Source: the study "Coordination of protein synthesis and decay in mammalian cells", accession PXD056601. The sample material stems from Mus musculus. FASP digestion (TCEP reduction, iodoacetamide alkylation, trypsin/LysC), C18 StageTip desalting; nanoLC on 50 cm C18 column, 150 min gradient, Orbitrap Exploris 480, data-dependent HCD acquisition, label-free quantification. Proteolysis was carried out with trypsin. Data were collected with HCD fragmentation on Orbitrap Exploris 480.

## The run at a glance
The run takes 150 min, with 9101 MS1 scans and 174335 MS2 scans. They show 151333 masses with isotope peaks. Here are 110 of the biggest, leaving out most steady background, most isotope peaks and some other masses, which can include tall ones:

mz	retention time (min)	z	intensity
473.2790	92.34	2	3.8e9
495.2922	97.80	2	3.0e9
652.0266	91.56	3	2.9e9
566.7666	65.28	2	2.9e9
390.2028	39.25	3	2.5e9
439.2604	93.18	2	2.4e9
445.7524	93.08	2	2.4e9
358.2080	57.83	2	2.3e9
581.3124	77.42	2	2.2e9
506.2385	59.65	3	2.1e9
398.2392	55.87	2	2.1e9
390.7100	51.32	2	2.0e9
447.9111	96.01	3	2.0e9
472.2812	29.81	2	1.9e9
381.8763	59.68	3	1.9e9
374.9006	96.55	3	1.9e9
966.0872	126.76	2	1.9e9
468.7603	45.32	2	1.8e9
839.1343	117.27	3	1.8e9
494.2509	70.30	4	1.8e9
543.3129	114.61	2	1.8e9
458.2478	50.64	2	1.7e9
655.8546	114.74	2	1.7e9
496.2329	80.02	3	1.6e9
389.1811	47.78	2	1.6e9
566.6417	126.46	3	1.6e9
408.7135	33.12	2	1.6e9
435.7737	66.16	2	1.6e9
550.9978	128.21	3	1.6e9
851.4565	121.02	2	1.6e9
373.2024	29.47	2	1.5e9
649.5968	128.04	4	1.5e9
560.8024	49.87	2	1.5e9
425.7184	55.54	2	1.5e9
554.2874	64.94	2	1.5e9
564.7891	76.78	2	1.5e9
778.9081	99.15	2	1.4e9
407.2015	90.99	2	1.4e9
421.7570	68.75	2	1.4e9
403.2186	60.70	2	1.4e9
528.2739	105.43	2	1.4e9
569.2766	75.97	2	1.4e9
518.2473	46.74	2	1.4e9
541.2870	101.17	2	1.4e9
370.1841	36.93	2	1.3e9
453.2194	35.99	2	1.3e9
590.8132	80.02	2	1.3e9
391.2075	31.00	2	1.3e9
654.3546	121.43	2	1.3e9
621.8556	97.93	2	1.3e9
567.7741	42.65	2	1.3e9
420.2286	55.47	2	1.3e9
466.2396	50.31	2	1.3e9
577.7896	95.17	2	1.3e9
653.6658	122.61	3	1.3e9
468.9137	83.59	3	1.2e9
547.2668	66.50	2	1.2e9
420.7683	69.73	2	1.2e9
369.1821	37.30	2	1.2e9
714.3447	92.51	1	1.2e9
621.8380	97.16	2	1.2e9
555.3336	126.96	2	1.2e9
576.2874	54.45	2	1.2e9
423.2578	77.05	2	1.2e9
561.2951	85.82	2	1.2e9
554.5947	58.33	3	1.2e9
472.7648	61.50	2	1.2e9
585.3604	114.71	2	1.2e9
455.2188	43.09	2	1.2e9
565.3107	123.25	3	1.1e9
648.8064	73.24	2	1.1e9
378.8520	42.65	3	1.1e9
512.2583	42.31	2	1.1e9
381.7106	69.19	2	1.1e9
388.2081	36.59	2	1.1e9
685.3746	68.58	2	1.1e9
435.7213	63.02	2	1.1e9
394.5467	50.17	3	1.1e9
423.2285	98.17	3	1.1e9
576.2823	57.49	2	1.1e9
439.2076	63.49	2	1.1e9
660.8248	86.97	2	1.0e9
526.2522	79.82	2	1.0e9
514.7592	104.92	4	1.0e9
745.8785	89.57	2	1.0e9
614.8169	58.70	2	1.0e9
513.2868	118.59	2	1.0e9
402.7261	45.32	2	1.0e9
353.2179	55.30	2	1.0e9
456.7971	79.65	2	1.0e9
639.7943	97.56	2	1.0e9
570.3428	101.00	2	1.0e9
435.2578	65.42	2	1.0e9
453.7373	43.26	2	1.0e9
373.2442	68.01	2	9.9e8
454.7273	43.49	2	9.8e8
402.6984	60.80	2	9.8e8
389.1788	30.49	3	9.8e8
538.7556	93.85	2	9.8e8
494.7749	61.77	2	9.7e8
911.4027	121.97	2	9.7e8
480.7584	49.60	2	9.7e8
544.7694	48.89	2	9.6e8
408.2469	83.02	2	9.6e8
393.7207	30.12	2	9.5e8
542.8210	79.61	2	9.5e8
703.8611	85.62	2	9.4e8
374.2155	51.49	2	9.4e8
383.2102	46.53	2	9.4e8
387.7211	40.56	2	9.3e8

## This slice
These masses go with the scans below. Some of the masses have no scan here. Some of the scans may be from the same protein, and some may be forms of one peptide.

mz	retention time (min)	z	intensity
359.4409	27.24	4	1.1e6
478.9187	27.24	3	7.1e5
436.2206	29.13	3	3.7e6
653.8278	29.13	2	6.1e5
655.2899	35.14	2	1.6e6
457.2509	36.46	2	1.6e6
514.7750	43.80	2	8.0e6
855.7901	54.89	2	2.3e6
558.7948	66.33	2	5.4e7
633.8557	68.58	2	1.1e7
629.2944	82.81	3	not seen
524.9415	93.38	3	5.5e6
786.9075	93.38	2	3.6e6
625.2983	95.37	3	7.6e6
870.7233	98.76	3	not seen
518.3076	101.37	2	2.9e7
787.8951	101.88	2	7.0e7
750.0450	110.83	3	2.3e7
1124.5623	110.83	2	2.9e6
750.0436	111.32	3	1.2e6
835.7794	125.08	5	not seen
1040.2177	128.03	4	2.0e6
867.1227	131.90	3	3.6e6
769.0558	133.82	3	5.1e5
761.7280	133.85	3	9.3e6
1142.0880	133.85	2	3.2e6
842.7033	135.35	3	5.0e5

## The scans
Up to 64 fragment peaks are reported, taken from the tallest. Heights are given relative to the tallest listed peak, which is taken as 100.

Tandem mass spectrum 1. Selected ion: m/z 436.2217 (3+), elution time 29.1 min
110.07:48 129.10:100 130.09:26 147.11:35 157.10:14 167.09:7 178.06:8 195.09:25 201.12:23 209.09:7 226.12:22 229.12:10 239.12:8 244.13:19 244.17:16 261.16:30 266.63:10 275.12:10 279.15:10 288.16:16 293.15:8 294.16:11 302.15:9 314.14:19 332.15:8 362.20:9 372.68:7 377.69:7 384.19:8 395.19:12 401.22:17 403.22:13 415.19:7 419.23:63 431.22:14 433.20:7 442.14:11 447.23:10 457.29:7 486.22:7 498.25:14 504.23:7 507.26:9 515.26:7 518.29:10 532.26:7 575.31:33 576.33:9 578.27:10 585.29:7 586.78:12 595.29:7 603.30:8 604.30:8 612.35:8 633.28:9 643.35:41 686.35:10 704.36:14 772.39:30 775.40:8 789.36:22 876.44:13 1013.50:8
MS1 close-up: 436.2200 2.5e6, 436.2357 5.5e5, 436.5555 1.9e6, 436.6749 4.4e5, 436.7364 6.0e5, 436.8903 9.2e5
Assigned peaks:
y1+ 147.11
y2+ 261.16
y3+ 362.20
y4+ 419.23
y5+ 518.29
y6+ 575.31
y7+ 704.36
y8+ 775.40
y9+ 876.44
y10+ 1013.50
y10++ 507.26
y11+++ 384.19
y12++ 604.30
b2+ 157.10
b3+ 294.16
b4+ 431.22
b5+ 532.26
b5++ 266.63
b6+ 603.30
b6++ 302.15
b8+ 789.36
b8++ 395.19
y1-NH3+ 130.09
y2-NH3+ 244.13
y4-H2O+ 401.22
y7-H2O+ 686.35
y10-H2O++ 498.25
y12-H2O++ 595.29
b6-H2O+ 585.29
b6-H2O++ 293.15
a2+ 129.10
a4+ 403.22
int GH-CO 167.09
int GH 195.09
int HT 239.12
int HH 275.12
int GHH 332.15
int GHHT 433.20
immonium H 110.07
Sequence: VGHHTAEGVGTNK (99%)
Protein: Double-stranded RNA-binding protein Staufen homolog 1 (Stau1, Q9Z108)

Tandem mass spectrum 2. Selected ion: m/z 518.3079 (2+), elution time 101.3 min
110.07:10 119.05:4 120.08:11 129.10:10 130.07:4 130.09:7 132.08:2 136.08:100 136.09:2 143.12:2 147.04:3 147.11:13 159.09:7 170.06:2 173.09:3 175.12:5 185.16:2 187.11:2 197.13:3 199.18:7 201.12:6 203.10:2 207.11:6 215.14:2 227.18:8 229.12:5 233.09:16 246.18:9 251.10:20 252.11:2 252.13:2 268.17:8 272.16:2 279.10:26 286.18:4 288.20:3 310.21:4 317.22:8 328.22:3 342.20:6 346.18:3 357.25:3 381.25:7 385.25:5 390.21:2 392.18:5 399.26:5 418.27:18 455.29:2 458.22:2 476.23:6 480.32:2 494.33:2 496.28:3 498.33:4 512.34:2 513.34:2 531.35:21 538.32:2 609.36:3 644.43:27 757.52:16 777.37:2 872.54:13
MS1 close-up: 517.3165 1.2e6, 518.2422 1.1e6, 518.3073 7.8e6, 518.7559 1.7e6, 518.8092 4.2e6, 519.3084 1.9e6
Assigned peaks:
y1+ 147.11
y2+ 246.18
y3+ 317.22
y4+ 418.27
y5+ 531.35
y6+ 644.43
y7+ 757.52
y8+ 872.54
b2+ 279.10
b3+ 392.18
y1-H2O+ 129.10
y1-NH3+ 130.09
y4-NH3++ 201.12
y5-H2O+ 513.34
a2+ 251.10
int TA 173.09
int LT-H2O 197.13
int IL-CO 199.18
int LT 215.14
int IL 227.18
int DI 229.12
int LTA-H2O 268.17
int TAV 272.16
int LTA 286.18
int LLT-H2O 310.21
int LLT 328.22
int DIL 342.20
int LTAV 385.25
int LLTA 399.26
int DILL 455.29
immonium Y 136.08
Sequence: YDILLTAVK (99%)
Protein: Methionine aminopeptidase 2 (Metap2, O08663)

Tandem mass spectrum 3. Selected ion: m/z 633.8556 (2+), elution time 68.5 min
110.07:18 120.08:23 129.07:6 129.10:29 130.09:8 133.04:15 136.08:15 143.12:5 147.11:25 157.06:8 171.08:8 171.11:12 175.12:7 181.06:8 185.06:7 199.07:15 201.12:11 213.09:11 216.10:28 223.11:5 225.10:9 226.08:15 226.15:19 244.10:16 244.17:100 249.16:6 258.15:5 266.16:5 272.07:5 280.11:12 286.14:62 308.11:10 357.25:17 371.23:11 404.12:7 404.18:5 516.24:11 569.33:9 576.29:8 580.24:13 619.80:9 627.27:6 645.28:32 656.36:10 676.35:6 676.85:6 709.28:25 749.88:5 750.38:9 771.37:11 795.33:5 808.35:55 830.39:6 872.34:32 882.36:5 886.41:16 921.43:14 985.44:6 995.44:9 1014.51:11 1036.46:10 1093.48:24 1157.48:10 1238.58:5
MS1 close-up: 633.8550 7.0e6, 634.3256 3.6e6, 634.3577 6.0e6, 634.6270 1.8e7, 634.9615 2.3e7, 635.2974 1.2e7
Assigned peaks: none made
Sequence: not identified
Part of the spectrum fits: NEC(+57.02)FLSHKDDSPDLPK [z=3] - y1+ 147.11, b2+ 244.10, y2+ 244.17, y3+ 357.25, b3+ 404.12, y5+ 569.33, y6+ 656.36, y8+ 886.41, y9+ 1014.51

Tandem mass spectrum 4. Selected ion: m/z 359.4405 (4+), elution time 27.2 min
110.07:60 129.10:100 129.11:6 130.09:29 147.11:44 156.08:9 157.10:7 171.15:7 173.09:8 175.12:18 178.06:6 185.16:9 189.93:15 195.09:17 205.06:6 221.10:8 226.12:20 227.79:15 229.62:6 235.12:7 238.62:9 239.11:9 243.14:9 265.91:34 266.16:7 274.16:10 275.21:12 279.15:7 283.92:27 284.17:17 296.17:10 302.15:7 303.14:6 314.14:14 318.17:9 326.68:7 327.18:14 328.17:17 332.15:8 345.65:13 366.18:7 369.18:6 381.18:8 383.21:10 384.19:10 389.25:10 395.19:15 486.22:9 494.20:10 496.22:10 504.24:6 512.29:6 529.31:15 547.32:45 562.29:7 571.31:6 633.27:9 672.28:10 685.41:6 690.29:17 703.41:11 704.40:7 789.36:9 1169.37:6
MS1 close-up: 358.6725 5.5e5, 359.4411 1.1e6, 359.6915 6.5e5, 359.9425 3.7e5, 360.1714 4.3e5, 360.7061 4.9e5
Against scan 1, the neutral mass is about 128.09 Da heavier. The peaks in common include that scan's b2+, b6++, b8+, b8++ and y1+. Shifted by that mass, divided by the ion's charge: scan 1's y2+ to 389.25 (y3+ here), y4+ to 547.32 (y5+ here), y6+ to 703.41 (y7+ here), y10++ to 571.31 (y11++ here).
Assigned peaks:
y1+ 147.11
y2+ 275.21
y3+ 389.25
y5+ 547.32
y5++ 274.16
y7+ 703.41
y11++ 571.31
b2+ 157.10
b6++ 302.15
b8+ 789.36
b8++ 395.19
y1-NH3+ 130.09
y5-H2O+ 529.31
y7-H2O+ 685.41
y11-H2O++ 562.29
a2+ 129.10
a3+ 266.16
int TA 173.09
int GH 195.09
int HT-H2O 221.10
int HT 239.11
int NK 243.14
int GHH 332.15
immonium H 110.07
Sequence: VGHHTAEGVGTNKK (99%)
Protein: Double-stranded RNA-binding protein Staufen homolog 1 (Stau1, Q9Z108)

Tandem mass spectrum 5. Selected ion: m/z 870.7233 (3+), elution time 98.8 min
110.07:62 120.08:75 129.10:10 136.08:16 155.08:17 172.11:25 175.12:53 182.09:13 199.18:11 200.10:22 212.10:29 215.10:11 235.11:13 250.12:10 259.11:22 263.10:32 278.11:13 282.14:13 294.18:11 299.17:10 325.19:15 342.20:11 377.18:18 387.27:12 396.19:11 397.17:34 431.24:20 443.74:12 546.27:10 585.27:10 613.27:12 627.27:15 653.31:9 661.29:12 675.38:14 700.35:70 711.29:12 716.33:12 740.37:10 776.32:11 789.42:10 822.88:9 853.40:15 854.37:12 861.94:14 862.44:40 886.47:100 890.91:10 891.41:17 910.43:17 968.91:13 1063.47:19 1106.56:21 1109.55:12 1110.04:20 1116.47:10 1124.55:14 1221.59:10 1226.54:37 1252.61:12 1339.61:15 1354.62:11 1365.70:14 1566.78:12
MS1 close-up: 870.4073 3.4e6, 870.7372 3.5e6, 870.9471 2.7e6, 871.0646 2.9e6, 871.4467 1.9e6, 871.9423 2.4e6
Assigned peaks:
y2+ 294.18
y3+ 431.24
y4+ 546.27
y5+ 661.29
y6+ 776.32
y9+ 1063.47
y10+ 1226.54
y11+ 1339.61
y16++ 968.91
b2+ 200.10
b3+ 299.17
y1-H2O+ 129.10
b2-H2O+ 182.09
b3-NH3+ 282.14
b4-H2O+ 396.19
b4-NH3+ 397.17
b10-H2O+ 1116.47
b11-H2O++ 627.27
a2+ 172.11
immonium H 110.07
immonium F 120.08
immonium Y 136.08
Sequence: QAVDFLC(+57.02)NEGHIYSTVDDDHFK (99%)
Protein: Replication protein A 32 kDa subunit (Rpa2, Q62193)

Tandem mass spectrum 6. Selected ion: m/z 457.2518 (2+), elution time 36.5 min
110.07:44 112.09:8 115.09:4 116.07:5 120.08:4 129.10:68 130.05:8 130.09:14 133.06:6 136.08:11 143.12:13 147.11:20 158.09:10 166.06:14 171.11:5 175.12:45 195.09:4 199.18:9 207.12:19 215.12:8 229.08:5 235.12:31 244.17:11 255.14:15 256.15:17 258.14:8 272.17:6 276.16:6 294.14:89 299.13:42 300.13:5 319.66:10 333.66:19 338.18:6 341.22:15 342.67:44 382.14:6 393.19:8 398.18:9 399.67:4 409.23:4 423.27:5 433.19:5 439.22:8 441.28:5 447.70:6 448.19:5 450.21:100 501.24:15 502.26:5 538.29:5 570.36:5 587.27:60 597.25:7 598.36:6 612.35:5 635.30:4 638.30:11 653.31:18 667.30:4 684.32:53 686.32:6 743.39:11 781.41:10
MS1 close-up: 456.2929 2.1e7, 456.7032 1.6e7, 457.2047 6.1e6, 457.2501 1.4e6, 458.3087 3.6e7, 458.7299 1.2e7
Assigned peaks: none made
Sequence: not identified

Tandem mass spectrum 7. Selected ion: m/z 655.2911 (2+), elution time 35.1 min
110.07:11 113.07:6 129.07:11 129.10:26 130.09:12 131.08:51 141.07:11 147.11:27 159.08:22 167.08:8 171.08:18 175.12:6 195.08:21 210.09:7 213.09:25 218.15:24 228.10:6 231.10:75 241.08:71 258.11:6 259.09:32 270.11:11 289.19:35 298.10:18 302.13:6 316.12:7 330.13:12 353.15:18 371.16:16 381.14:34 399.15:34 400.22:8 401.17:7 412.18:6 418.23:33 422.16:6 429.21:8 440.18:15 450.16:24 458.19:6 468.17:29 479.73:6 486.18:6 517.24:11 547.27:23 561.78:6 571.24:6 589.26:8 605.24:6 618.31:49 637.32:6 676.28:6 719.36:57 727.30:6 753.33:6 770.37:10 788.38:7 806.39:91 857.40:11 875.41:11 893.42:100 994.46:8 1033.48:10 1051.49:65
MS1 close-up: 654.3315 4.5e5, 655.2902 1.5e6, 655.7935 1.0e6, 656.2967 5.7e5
Assigned peaks:
y1+ 147.11
y2+ 218.15
y3+ 289.19
y4+ 418.23
y5+ 547.27
y6+ 618.31
y7+ 719.36
y8+ 806.39
y9+ 893.42
y10+ 994.46
y11+ 1051.49
b2+ 259.09
b3+ 316.12
y1-H2O+ 129.10
y1-NH3+ 130.09
y4-H2O+ 400.22
y8-H2O+ 788.38
y9-H2O+ 875.41
y11-H2O+ 1033.48
y11-H2O++ 517.24
b2-H2O+ 241.08
b3-H2O+ 298.10
b4-H2O+ 399.15
b5-H2O+ 486.18
a2+ 231.10
int GT-CO 131.08
int GT-H2O 141.07
int GT 159.08
int TAE 302.13
int AEE 330.13
int AEEA 401.17
Sequence: EEGTSSTAEEAAK (99%)
Protein: Methionine aminopeptidase 2 (Metap2, O08663)

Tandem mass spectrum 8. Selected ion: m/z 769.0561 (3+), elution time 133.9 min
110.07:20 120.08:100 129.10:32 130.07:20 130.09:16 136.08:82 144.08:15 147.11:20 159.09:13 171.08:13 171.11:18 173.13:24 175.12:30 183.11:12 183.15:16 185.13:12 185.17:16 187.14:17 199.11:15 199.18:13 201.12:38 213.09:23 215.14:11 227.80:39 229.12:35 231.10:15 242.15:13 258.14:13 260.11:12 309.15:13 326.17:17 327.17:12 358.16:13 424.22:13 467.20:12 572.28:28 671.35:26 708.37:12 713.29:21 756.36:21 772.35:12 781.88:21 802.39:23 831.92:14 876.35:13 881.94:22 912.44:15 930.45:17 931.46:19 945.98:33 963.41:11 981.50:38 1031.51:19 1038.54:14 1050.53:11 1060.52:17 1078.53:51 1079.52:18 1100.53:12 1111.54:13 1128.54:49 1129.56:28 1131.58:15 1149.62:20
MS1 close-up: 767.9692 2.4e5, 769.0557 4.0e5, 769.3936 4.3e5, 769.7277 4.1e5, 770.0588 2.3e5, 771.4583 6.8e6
Assigned peaks:
y1+ 175.12
y4+ 572.28
y5+ 671.35
y6+ 802.39
y7+ 930.45
y8+ 1031.51
y9+ 1128.54
y13++ 781.88
y15++ 881.94
y16++ 945.98
y17++ 981.50
b2+ 231.10
b10+ 1078.53
y5-H2O++ 327.17
y7-H2O+ 912.44
y9-NH3+ 1111.54
b2-H2O+ 213.09
b3-H2O+ 326.17
b10-H2O+ 1060.52
int PT-CO 171.11
int TV-CO 173.13
int TV-H2O 183.11
int LA 185.13
int TL-CO 187.14
int PT 199.11
int TV 201.12
int TL 215.14
int QM 260.11
immonium F 120.08
immonium Y 136.08
Sequence: ETLAQTVLAEVPTQMVSYFR, carrying a sodium ion in place of a proton (+21.982 Da) at an undetermined site (90%)
Protein: Copine-1 (Cpne1, Q8C166)

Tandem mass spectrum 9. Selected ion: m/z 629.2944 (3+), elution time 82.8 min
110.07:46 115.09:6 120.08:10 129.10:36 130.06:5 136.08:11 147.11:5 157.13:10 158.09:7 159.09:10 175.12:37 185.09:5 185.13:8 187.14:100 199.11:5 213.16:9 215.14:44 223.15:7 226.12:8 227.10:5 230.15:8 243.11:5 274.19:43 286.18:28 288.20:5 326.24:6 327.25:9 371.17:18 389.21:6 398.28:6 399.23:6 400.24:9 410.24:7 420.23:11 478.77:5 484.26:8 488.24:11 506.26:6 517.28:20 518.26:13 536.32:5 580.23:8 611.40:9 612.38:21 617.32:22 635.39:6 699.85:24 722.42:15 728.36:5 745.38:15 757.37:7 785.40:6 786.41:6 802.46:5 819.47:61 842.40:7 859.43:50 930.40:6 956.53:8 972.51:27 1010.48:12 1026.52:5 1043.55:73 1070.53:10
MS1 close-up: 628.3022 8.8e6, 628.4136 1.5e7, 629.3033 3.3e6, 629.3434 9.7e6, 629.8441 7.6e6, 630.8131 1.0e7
Assigned peaks:
y1+ 175.12
y9+ 1070.53
y13++ 699.85
y14++ 757.37
y1-NH3+ 158.09
immonium H 110.07
immonium F 120.08
immonium W 159.09
Sequence: WSVDGPSSPAFQEHVSR (65%)
Protein: Lanosterol synthase (Lss, Q8BLN5), if the peptide is right
Probable co-eluting peptide: TIALNQVEDVR [z=2] - b2+ 215.14, y2+ 274.19, b3+ 286.18, y3+ 389.21, y4+ 518.26, y5+ 617.32, y6+ 745.38, y7+ 859.43, y8+ 972.51, y9+ 1043.55

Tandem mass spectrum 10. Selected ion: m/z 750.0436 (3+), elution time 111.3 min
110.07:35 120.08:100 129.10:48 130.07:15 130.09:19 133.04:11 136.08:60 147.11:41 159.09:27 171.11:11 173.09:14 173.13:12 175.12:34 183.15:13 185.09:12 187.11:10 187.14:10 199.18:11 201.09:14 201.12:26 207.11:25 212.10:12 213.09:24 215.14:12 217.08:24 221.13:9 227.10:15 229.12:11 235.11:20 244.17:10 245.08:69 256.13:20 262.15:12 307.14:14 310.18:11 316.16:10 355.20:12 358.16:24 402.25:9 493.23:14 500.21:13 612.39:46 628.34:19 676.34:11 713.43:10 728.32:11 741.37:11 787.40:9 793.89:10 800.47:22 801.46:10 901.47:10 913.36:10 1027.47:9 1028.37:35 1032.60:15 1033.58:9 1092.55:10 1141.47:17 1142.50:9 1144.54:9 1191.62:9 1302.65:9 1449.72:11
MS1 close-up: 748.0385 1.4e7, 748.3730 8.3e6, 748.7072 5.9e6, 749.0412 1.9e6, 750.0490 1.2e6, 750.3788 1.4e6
Assigned peaks:
y1+ 175.12
y3+ 402.25
y5+ 612.39
y6+ 713.43
y7+ 800.47
y12+ 1302.65
y13+ 1449.72
y14++ 793.89
b2+ 235.11
b3-H2O+ 316.16
a2+ 207.11
immonium H 110.07
immonium F 120.08
immonium C(cam) 133.04
Sequence: FSVSLQHFC(+57.02)GGDLSTPIQVR (90%)
Protein: Copine-1 (Cpne1, Q8C166)

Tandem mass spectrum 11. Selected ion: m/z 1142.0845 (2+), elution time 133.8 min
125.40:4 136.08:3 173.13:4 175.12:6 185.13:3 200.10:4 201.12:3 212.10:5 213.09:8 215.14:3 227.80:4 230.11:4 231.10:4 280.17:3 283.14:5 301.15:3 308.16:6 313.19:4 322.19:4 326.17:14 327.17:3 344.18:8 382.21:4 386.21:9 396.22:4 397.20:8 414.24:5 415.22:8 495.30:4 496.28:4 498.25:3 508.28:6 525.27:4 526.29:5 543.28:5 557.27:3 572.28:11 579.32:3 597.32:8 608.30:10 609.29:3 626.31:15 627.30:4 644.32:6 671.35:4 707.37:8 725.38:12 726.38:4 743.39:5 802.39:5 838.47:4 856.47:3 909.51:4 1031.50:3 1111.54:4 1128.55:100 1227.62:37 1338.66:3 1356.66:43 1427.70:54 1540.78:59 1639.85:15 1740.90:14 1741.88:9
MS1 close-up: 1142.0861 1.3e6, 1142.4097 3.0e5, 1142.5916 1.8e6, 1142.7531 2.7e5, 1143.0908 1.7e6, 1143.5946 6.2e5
Relative to scan 8, this peptide measures about 21.99 Da lighter. Shared peaks include scan 8's b2+, y1+, y4+, y5+, y6+, y8+ and y9+.
Assigned peaks:
y1+ 175.12
y2+ 322.19
y4+ 572.28
y5+ 671.35
y6+ 802.39
y8+ 1031.50
y9+ 1128.55
y10+ 1227.62
y11+ 1356.66
y12+ 1427.70
y13+ 1540.78
y14+ 1639.85
y15+ 1740.90
b2+ 231.10
b3+ 344.18
b4+ 415.22
b5+ 543.28
b6+ 644.32
b7+ 743.39
b8+ 856.47
y11-H2O+ 1338.66
b2-H2O+ 213.09
b3-H2O+ 326.17
b4-H2O+ 397.20
b5-H2O+ 525.27
b6-H2O+ 626.31
b6-NH3+ 627.30
b7-H2O+ 725.38
b8-H2O+ 838.47
b9-H2O+ 909.51
int TV-CO 173.13
int LA 185.13
int AQ 200.10
int TV 201.12
int QT-H2O 212.10
int TL 215.14
int QT 230.11
int AQT-H2O 283.14
int AQT 301.15
int LAQ 313.19
int TLAQ 414.24
int PTQMV 557.27
immonium Y 136.08
Sequence: ETLAQTVLAEVPTQMVSYFR (99%)
Protein: Copine-1 (Cpne1, Q8C166)

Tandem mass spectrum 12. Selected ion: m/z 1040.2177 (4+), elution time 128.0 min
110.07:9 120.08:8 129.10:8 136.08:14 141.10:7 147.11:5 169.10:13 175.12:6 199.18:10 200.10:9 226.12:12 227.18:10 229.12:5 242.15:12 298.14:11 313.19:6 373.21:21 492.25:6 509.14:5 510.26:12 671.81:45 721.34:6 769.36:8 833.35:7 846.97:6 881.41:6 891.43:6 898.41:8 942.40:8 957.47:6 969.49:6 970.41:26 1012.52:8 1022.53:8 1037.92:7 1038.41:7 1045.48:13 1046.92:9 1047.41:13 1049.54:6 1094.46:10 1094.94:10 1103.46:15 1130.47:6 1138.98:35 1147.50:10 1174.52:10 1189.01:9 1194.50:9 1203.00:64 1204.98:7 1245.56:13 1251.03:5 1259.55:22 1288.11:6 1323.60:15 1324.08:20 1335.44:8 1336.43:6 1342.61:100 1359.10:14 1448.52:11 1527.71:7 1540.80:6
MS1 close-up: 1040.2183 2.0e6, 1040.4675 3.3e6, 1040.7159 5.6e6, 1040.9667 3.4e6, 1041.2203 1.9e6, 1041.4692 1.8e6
Assigned peaks:
y1+ 147.11
y3+ 373.21
y4+ 510.26
y6+ 769.36
y7+ 898.41
y8+ 1045.48
y9+ 1174.52
y10+ 1245.56
y11+ 1342.61
y11++ 671.81
y12++ 721.34
b4+ 509.14
b12+ 1335.44
b13+ 1448.52
b19++ 1046.92
b20++ 1103.46
b21++ 1138.98
b22++ 1203.00
b23++ 1259.55
b25++ 1359.10
y1-H2O+ 129.10
y4-H2O+ 492.25
b20-H2O++ 1094.46
b22-NH3++ 1194.50
b23-NH3++ 1251.03
int PA-CO 141.10
int PA 169.10
int LI-CO 199.18
int AQ 200.10
int LI 227.18
int DL 229.12
int QL 242.15
int PAE 298.14
int LAQ 313.19
immonium H 110.07
immonium F 120.08
immonium Y 136.08
b19++ iso1 1047.41
Sequence: C(+39.99)SDYDSDGSHDLIGTFHTTLAQLQAVPAEFEC(+57.02)VHPEK (70%)
Protein: Copine-1 (Cpne1, Q8C166), if the peptide is right

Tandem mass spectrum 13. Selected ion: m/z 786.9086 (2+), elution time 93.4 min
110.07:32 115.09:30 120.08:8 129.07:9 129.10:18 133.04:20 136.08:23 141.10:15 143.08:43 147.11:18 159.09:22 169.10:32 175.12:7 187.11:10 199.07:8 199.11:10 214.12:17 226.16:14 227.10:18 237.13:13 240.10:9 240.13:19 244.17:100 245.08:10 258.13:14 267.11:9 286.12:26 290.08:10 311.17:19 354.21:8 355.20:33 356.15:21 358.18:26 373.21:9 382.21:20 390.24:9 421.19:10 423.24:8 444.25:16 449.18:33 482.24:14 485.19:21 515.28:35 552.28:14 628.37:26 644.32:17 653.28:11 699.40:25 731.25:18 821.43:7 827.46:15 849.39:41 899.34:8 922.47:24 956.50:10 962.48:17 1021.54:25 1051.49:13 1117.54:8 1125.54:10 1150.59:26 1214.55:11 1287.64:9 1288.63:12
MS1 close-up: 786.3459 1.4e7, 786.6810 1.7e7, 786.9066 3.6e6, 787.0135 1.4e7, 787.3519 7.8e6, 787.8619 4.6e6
Assigned peaks:
y1+ 175.12
y8+ 821.43
y9+ 922.47
y10+ 1021.54
y11+ 1150.59
y12+ 1287.64
y12++ 644.32
b2+ 187.11
b4+ 423.24
b5+ 552.28
b2-H2O+ 169.10
immonium H 110.07
immonium F 120.08
Sequence: SVVHEVTQAFAAASR (99%)
Protein: Required for excision 1-B domain-containing protein (Rex1bd, Q9CYZ6)
Probable co-eluting peptide: AAAPAPEEEMDEC(+57.02)EQALAAEPK [z=3] - b2+ 143.08, y1+ 147.11, b3+ 214.12, y2+ 244.17, b4+ 311.17, y3+ 373.21, b5+ 382.21, y4+ 444.25, y5+ 515.28, y6+ 628.37, y7+ 699.40, y8+ 827.46, y9+ 956.50

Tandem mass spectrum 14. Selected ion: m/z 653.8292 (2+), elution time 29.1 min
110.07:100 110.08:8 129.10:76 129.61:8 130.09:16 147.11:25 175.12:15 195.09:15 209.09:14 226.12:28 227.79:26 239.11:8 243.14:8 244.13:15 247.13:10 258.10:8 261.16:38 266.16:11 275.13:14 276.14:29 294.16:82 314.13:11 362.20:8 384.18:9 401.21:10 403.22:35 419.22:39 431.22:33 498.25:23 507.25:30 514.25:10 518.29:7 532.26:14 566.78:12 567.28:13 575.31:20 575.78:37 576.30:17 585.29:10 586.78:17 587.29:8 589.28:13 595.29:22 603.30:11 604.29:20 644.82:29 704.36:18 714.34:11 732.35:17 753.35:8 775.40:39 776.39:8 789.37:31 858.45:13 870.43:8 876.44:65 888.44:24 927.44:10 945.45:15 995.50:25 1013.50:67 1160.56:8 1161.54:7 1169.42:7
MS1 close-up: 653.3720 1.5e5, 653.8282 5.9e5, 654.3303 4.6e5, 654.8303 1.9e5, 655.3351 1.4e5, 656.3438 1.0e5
The same neutral mass as scan 1, at another charge and at about the same time. Recurring here: that scan's y5+, y6+, y7+, y8+, y9+, y10+, y10++ and y12++.
Assigned peaks:
y1+ 147.11
y2+ 261.16
y3+ 362.20
y4+ 419.22
y5+ 518.29
y6+ 575.31
y7+ 704.36
y8+ 775.40
y9+ 876.44
y10+ 1013.50
y10++ 507.25
y11++ 575.78
y12++ 604.29
b3+ 294.16
b4+ 431.22
b5+ 532.26
b6+ 603.30
b7+ 732.35
b8+ 789.37
b9+ 888.44
b10+ 945.45
b12+ 1160.56
y1-NH3+ 130.09
y2-H2O+ 243.14
y2-NH3+ 244.13
y4-H2O+ 401.21
y10-H2O+ 995.50
y10-H2O++ 498.25
y11-H2O++ 566.78
y12-H2O++ 595.29
b3-H2O+ 276.14
b5-H2O+ 514.25
b6-H2O+ 585.29
b7-H2O+ 714.34
b9-H2O+ 870.43
b10-H2O+ 927.44
a2+ 129.10
a3+ 266.16
a4+ 403.22
precursor-H2O++ 644.82
int GH 195.09
int HT 239.11
int HH-CO 247.13
int HH 275.13
immonium H 110.07
y11-H2O++ iso1 567.28
Sequence: VGHHTAEGVGTNK (99%)
Protein: Double-stranded RNA-binding protein Staufen homolog 1 (Stau1, Q9Z108)

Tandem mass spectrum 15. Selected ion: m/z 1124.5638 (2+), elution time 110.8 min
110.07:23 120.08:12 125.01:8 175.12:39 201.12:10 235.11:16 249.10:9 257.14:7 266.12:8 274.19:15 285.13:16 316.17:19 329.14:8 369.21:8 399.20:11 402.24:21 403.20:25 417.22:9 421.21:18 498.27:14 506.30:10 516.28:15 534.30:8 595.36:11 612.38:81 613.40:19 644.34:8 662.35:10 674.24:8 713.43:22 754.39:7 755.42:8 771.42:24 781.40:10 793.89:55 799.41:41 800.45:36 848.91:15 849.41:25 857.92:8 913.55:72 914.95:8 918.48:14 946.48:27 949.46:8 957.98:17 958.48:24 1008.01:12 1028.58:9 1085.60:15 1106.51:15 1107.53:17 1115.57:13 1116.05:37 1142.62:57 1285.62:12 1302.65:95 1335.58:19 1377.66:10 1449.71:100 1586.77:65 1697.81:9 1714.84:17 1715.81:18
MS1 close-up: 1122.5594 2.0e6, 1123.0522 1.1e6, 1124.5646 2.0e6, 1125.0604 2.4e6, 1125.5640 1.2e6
The same neutral mass as scan 10, at another charge. Recurring here: that scan's b2+, y1+, y3+, y5+, y6+, y12+, y13+ and y14++.
Assigned peaks:
y1+ 175.12
y2+ 274.19
y3+ 402.24
y5+ 612.38
y6+ 713.43
y8+ 913.55
y9+ 1028.58
y10+ 1085.60
y11+ 1142.62
y12+ 1302.65
y13+ 1449.71
y14+ 1586.77
y14++ 793.89
y15+ 1714.84
y15++ 857.92
y17++ 957.98
b2+ 235.11
b4+ 421.21
b5+ 534.30
b6+ 662.35
b7+ 799.41
b8+ 946.48
b9+ 1106.51
b12+ 1335.58
y5-NH3+ 595.36
y12-NH3+ 1285.62
y15-NH3+ 1697.81
y15-H2O++ 848.91
y15-NH3++ 849.41
y17-NH3++ 949.46
b3-H2O+ 316.17
b4-H2O+ 403.20
b5-H2O+ 516.28
b6-H2O+ 644.34
b7-H2O+ 781.40
a5+ 506.30
a7+ 771.42
a8+ 918.48
precursor-NH3++ 1116.05
int SL 201.12
int HF-CO 257.14
int QH 266.12
int HF 285.13
immonium H 110.07
immonium F 120.08
y17++ iso1 958.48
Sequence: FSVSLQHFC(+57.02)GGDLSTPIQVR (99%)
Protein: Copine-1 (Cpne1, Q8C166)

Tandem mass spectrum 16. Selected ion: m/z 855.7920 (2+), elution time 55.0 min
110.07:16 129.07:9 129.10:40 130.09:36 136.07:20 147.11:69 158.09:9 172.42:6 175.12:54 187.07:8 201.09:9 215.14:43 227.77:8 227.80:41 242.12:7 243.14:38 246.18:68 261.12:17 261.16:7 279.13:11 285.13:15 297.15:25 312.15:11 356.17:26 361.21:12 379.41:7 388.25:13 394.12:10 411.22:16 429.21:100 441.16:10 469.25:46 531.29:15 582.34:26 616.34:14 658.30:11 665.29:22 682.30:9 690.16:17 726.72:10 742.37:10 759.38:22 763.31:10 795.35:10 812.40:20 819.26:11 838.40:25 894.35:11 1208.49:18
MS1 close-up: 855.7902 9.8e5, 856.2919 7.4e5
Assigned peaks: none made
Sequence: no peptide assigned

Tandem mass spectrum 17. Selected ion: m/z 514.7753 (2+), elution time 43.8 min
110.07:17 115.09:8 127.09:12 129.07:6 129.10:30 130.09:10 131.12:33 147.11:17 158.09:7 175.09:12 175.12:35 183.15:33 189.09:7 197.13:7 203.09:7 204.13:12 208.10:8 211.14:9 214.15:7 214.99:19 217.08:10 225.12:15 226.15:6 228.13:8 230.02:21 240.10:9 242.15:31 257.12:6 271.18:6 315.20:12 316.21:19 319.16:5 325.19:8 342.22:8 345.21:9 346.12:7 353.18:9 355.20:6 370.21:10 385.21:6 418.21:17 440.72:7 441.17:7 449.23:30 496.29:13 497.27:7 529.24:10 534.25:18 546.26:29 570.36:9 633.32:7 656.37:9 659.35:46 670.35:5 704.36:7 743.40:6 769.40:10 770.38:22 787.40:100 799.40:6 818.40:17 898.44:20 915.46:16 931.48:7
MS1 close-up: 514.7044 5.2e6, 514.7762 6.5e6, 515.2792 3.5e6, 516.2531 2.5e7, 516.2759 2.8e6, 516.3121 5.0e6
Assigned peaks:
y1+ 175.12
y3+ 418.21
y4+ 546.26
y5+ 659.35
y6+ 787.40
y7+ 915.46
b2+ 242.15
b3+ 370.21
y1-NH3+ 158.09
y4-NH3+ 529.24
y6-H2O+ 769.40
y6-NH3+ 770.38
y7-NH3+ 898.44
y7-H2O++ 449.23
b2-NH3+ 225.12
b3-NH3+ 353.18
a2+ 214.15
int QQ 257.12
Sequence: IQQLQNER (99%)
Protein: Required for excision 1-B domain-containing protein (Rex1bd, Q9CYZ6)

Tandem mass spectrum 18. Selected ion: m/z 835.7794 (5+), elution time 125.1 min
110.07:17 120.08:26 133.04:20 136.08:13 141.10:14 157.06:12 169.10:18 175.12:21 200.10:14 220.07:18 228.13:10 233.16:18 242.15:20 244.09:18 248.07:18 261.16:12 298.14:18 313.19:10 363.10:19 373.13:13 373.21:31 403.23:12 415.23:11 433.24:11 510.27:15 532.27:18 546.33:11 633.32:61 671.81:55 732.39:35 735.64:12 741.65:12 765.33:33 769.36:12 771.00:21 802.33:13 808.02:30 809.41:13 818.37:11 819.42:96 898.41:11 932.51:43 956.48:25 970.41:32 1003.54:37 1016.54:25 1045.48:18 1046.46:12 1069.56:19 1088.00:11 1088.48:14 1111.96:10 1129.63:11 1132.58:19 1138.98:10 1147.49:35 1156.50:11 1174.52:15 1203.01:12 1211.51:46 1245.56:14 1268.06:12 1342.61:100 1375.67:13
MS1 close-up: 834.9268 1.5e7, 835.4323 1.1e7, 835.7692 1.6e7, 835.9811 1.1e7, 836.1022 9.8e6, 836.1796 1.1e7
Assigned peaks:
y3+ 373.21
y4+ 510.27
y6+ 769.36
y7+ 898.41
y8+ 1045.48
y9+ 1174.52
y10+ 1245.56
y11+ 1342.61
y11++ 671.81
b2+ 248.07
b3+ 363.10
b20++ 1111.96
b20+++ 741.65
b21++ 1147.49
b21+++ 765.33
b22++ 1211.51
b22+++ 808.02
b23++ 1268.06
y9-H2O+ 1156.50
b22-NH3++ 1203.01
a1+ 133.04
a2+ 220.07
int PA-CO 141.10
int PA 169.10
int AQ 200.10
int QL 242.15
int PAE 298.14
int LAQ 313.19
immonium H 110.07
immonium F 120.08
immonium Y 136.08
Sequence: C(+57.02)SDYDSDGSHDLIGTFHTTLAQLQAVPAEFEC(+57.02)VHPEK (90%)
Protein: Copine-1 (Cpne1, Q8C166)
Probable co-eluting peptide: FLTALAQDGVINEEALSVTELDR [z=3] - y1+ 175.12, b2+ 261.16, y3+ 403.23, b4+ 433.24, y4+ 532.27, b5+ 546.33, y5+ 633.32, y6+ 732.39, y7+ 819.42, y8+ 932.51, y9+ 1003.54, b10+ 1016.54, b11+ 1129.63, y10+ 1132.58, y12+ 1375.67

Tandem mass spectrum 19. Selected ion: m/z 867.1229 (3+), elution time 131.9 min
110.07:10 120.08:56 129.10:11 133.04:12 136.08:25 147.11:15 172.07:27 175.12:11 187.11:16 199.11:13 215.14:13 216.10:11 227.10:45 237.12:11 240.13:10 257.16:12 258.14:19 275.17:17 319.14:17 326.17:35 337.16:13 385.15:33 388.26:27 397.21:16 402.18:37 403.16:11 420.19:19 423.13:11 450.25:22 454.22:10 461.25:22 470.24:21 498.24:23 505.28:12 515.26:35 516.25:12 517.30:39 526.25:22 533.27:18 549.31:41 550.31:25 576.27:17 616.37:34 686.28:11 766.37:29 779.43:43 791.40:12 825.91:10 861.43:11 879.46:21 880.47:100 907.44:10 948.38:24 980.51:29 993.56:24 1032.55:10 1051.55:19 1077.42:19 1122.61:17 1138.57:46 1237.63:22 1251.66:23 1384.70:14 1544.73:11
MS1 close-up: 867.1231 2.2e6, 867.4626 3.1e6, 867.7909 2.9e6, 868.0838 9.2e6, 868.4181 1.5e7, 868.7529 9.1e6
Assigned peaks:
y1+ 175.12
y6+ 766.37
y7+ 879.46
y8+ 980.51
y9+ 1051.55
y10+ 1138.57
y11+ 1251.66
b3+ 337.16
b4+ 450.25
b5+ 549.31
b8+ 907.44
b8++ 454.22
y4-NH3+ 533.27
int IVPC(+57.02) 470.24
immonium H 110.07
immonium F 120.08
immonium C(cam) 133.04
Sequence: AQHIVPC(+57.02)TISQLLSATLTDEVFR (99%)
Protein: Replication protein A 32 kDa subunit (Rpa2, Q62193)
Probable co-eluting peptide: GNFTLPEVAEC(+57.02)FDEITYVELQK [z=3] - y1+ 147.11, b2+ 172.07, y2+ 275.17, b3+ 319.14, y3+ 388.26, b4+ 420.19, y4+ 517.30, y5+ 616.37, y6+ 779.43, y7+ 880.47, y8+ 993.56, y9+ 1122.61, y10+ 1237.63, y11+ 1384.70, y12+ 1544.73

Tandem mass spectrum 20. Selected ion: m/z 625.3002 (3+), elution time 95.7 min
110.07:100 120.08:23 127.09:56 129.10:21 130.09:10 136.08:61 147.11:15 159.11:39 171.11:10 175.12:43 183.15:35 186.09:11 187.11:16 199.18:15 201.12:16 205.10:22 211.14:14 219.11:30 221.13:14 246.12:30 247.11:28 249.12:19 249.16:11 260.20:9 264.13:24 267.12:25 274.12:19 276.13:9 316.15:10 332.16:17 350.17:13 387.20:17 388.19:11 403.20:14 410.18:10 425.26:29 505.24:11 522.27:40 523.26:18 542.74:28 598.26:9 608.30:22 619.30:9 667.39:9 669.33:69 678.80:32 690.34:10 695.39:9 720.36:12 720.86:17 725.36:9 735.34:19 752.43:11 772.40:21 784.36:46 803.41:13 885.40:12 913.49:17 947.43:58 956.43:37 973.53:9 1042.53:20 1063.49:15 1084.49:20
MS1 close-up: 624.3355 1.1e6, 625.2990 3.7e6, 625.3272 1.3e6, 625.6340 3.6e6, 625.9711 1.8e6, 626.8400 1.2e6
Assigned peaks:
y1+ 175.12
y4+ 522.27
y5+ 669.33
y6+ 784.36
y7+ 947.43
y8+ 1084.49
y8++ 542.74
y11++ 678.80
y12++ 735.34
y4-NH3+ 505.24
y9-NH3++ 598.26
b2-H2O+ 274.12
b3-H2O+ 387.20
b3-NH3+ 388.19
b7-H2O+ 772.40
a2+ 264.13
int GQ 186.09
int LS 201.12
int FPS 332.16
int SGQH 410.18
immonium H 110.07
immonium F 120.08
immonium Y 136.08
Sequence: QYLLSGQHYDFPSYR (99%)
Protein: Required for excision 1-B domain-containing protein (Rex1bd, Q9CYZ6)

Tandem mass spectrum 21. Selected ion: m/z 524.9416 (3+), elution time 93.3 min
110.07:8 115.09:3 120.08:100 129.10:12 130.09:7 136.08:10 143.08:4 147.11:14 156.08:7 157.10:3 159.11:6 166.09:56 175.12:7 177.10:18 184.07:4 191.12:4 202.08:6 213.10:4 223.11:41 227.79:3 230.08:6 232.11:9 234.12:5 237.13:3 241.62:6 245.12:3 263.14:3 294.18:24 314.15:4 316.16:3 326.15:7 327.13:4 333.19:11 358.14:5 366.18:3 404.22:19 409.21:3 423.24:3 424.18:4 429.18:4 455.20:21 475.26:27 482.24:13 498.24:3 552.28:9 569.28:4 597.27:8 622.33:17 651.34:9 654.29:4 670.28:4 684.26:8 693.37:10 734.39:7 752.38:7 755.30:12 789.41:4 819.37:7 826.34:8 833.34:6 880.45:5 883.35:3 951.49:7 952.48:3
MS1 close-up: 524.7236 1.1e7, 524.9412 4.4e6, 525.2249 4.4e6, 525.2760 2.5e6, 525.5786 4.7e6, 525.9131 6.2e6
Same neutral mass as scan 13, at another charge and at about the same time. Recurring here: that scan's b4+, b5+ and y1+.
Assigned peaks:
y1+ 175.12
y3+ 333.19
y4+ 404.22
y5+ 475.26
y6+ 622.33
y7+ 693.37
b4+ 423.24
b5+ 552.28
b6+ 651.34
b8+ 880.45
b9+ 951.49
y2-NH3+ 245.12
y3-NH3+ 316.16
b7-H2O+ 734.39
a2+ 159.11
int VHE 366.18
immonium H 110.07
immonium F 120.08
Sequence: SVVHEVTQAFAAASR (99%)
Protein: Required for excision 1-B domain-containing protein (Rex1bd, Q9CYZ6)

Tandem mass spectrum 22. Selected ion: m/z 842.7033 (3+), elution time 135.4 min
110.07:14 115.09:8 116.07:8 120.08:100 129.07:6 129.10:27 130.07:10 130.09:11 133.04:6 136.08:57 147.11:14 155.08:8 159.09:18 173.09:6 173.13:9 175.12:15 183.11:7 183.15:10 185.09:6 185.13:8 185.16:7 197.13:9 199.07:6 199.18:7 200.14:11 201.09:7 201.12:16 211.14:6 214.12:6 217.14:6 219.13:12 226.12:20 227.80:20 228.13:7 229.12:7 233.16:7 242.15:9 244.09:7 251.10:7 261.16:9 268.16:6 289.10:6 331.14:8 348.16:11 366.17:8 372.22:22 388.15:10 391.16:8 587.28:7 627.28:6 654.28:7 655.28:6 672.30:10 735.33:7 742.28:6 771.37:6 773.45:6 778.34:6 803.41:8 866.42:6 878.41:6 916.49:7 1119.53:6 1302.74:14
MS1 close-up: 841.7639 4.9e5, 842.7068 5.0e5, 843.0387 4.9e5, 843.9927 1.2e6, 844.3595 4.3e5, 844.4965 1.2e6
Assigned peaks:
y2+ 219.13
y3+ 366.17
y7+ 866.42
b4+ 388.15
b7+ 672.30
b8+ 771.37
b11+ 1119.53
y2-H2O+ 201.12
y3-H2O+ 348.16
y6-H2O+ 735.33
b7-H2O+ 654.28
b7-NH3+ 655.28
immonium F 120.08
immonium C(cam) 133.04
immonium Y 136.08
Sequence: DSGQQGVVNFSYDDFIQC(+57.02)VM(+15.99)TV via the M+1 peak (90%)
Protein: Sorcin (Sri, Q6P069)

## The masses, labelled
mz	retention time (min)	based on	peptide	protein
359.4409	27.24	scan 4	VGHHTAEGVGTNKK	Stau1
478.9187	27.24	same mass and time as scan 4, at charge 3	VGHHTAEGVGTNKK	Stau1
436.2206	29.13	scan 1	VGHHTAEGVGTNK	Stau1
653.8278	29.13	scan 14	VGHHTAEGVGTNK	Stau1
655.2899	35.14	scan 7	EEGTSSTAEEAAK	Metap2
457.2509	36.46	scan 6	unknown	-
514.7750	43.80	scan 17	IQQLQNER	Rex1bd
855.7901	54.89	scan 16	unknown	-
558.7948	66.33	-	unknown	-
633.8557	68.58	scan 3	unknown	-
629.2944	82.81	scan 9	WSVDGPSSPAFQEHVSR (uncertain)	Lss, if the peptide is right
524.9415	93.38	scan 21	SVVHEVTQAFAAASR	Rex1bd
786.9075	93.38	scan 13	SVVHEVTQAFAAASR	Rex1bd
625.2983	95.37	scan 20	QYLLSGQHYDFPSYR	Rex1bd
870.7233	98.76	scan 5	QAVDFLC(+57.02)NEGHIYSTVDDDHFK	Rpa2
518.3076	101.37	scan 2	YDILLTAVK	Metap2
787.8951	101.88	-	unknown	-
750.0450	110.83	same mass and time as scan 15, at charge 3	FSVSLQHFC(+57.02)GGDLSTPIQVR	Cpne1
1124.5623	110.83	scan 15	FSVSLQHFC(+57.02)GGDLSTPIQVR	Cpne1
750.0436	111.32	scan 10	FSVSLQHFC(+57.02)GGDLSTPIQVR	Cpne1
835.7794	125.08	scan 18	C(+57.02)SDYDSDGSHDLIGTFHTTLAQLQAVPAEFEC(+57.02)VHPEK	Cpne1
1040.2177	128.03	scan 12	C(+39.99)SDYDSDGSHDLIGTFHTTLAQLQAVPAEFEC(+57.02)VHPEK (uncertain)	Cpne1, if the peptide is right
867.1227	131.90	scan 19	AQHIVPC(+57.02)TISQLLSATLTDEVFR	Rpa2
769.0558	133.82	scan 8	ETLAQTVLAEVPTQMVSYFR with a sodium ion in place of a proton (+21.982 Da) (unlocalised)	Cpne1
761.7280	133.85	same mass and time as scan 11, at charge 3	ETLAQTVLAEVPTQMVSYFR	Cpne1
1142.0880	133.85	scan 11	ETLAQTVLAEVPTQMVSYFR	Cpne1
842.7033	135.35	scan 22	DSGQQGVVNFSYDDFIQC(+57.02)VM(+15.99)TV via the M+1 peak	Sri

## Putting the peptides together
- Scans 1, 4 and 14: 2 peptides of Double-stranded RNA-binding protein Staufen homolog 1 (Stau1, Q9Z108). These scans cover residues 235-248 of its 487 residues.
- Scans 2 and 7: 2 peptides of Methionine aminopeptidase 2 (Metap2, O08663). These scans cover residues 24-36 and 273-281 of its 478 residues.
- Scans 5 and 19: 2 peptides of Replication protein A 32 kDa subunit (Rpa2, Q62193). These scans cover residues 43-65 and 244-265 of its 270 residues.
- Scans 8, 10, 11, 15 and 18: 3 peptides of Copine-1 (Cpne1, Q8C166). These scans cover residues 191-247 and 494-513 of its 536 residues. Scan 12 may belong here too.
- Scans 13, 17, 20 and 21: 3 peptides of Required for excision 1-B domain-containing protein (Rex1bd, Q9CYZ6). These scans cover residues 36-43 and 56-85 of its 169 residues.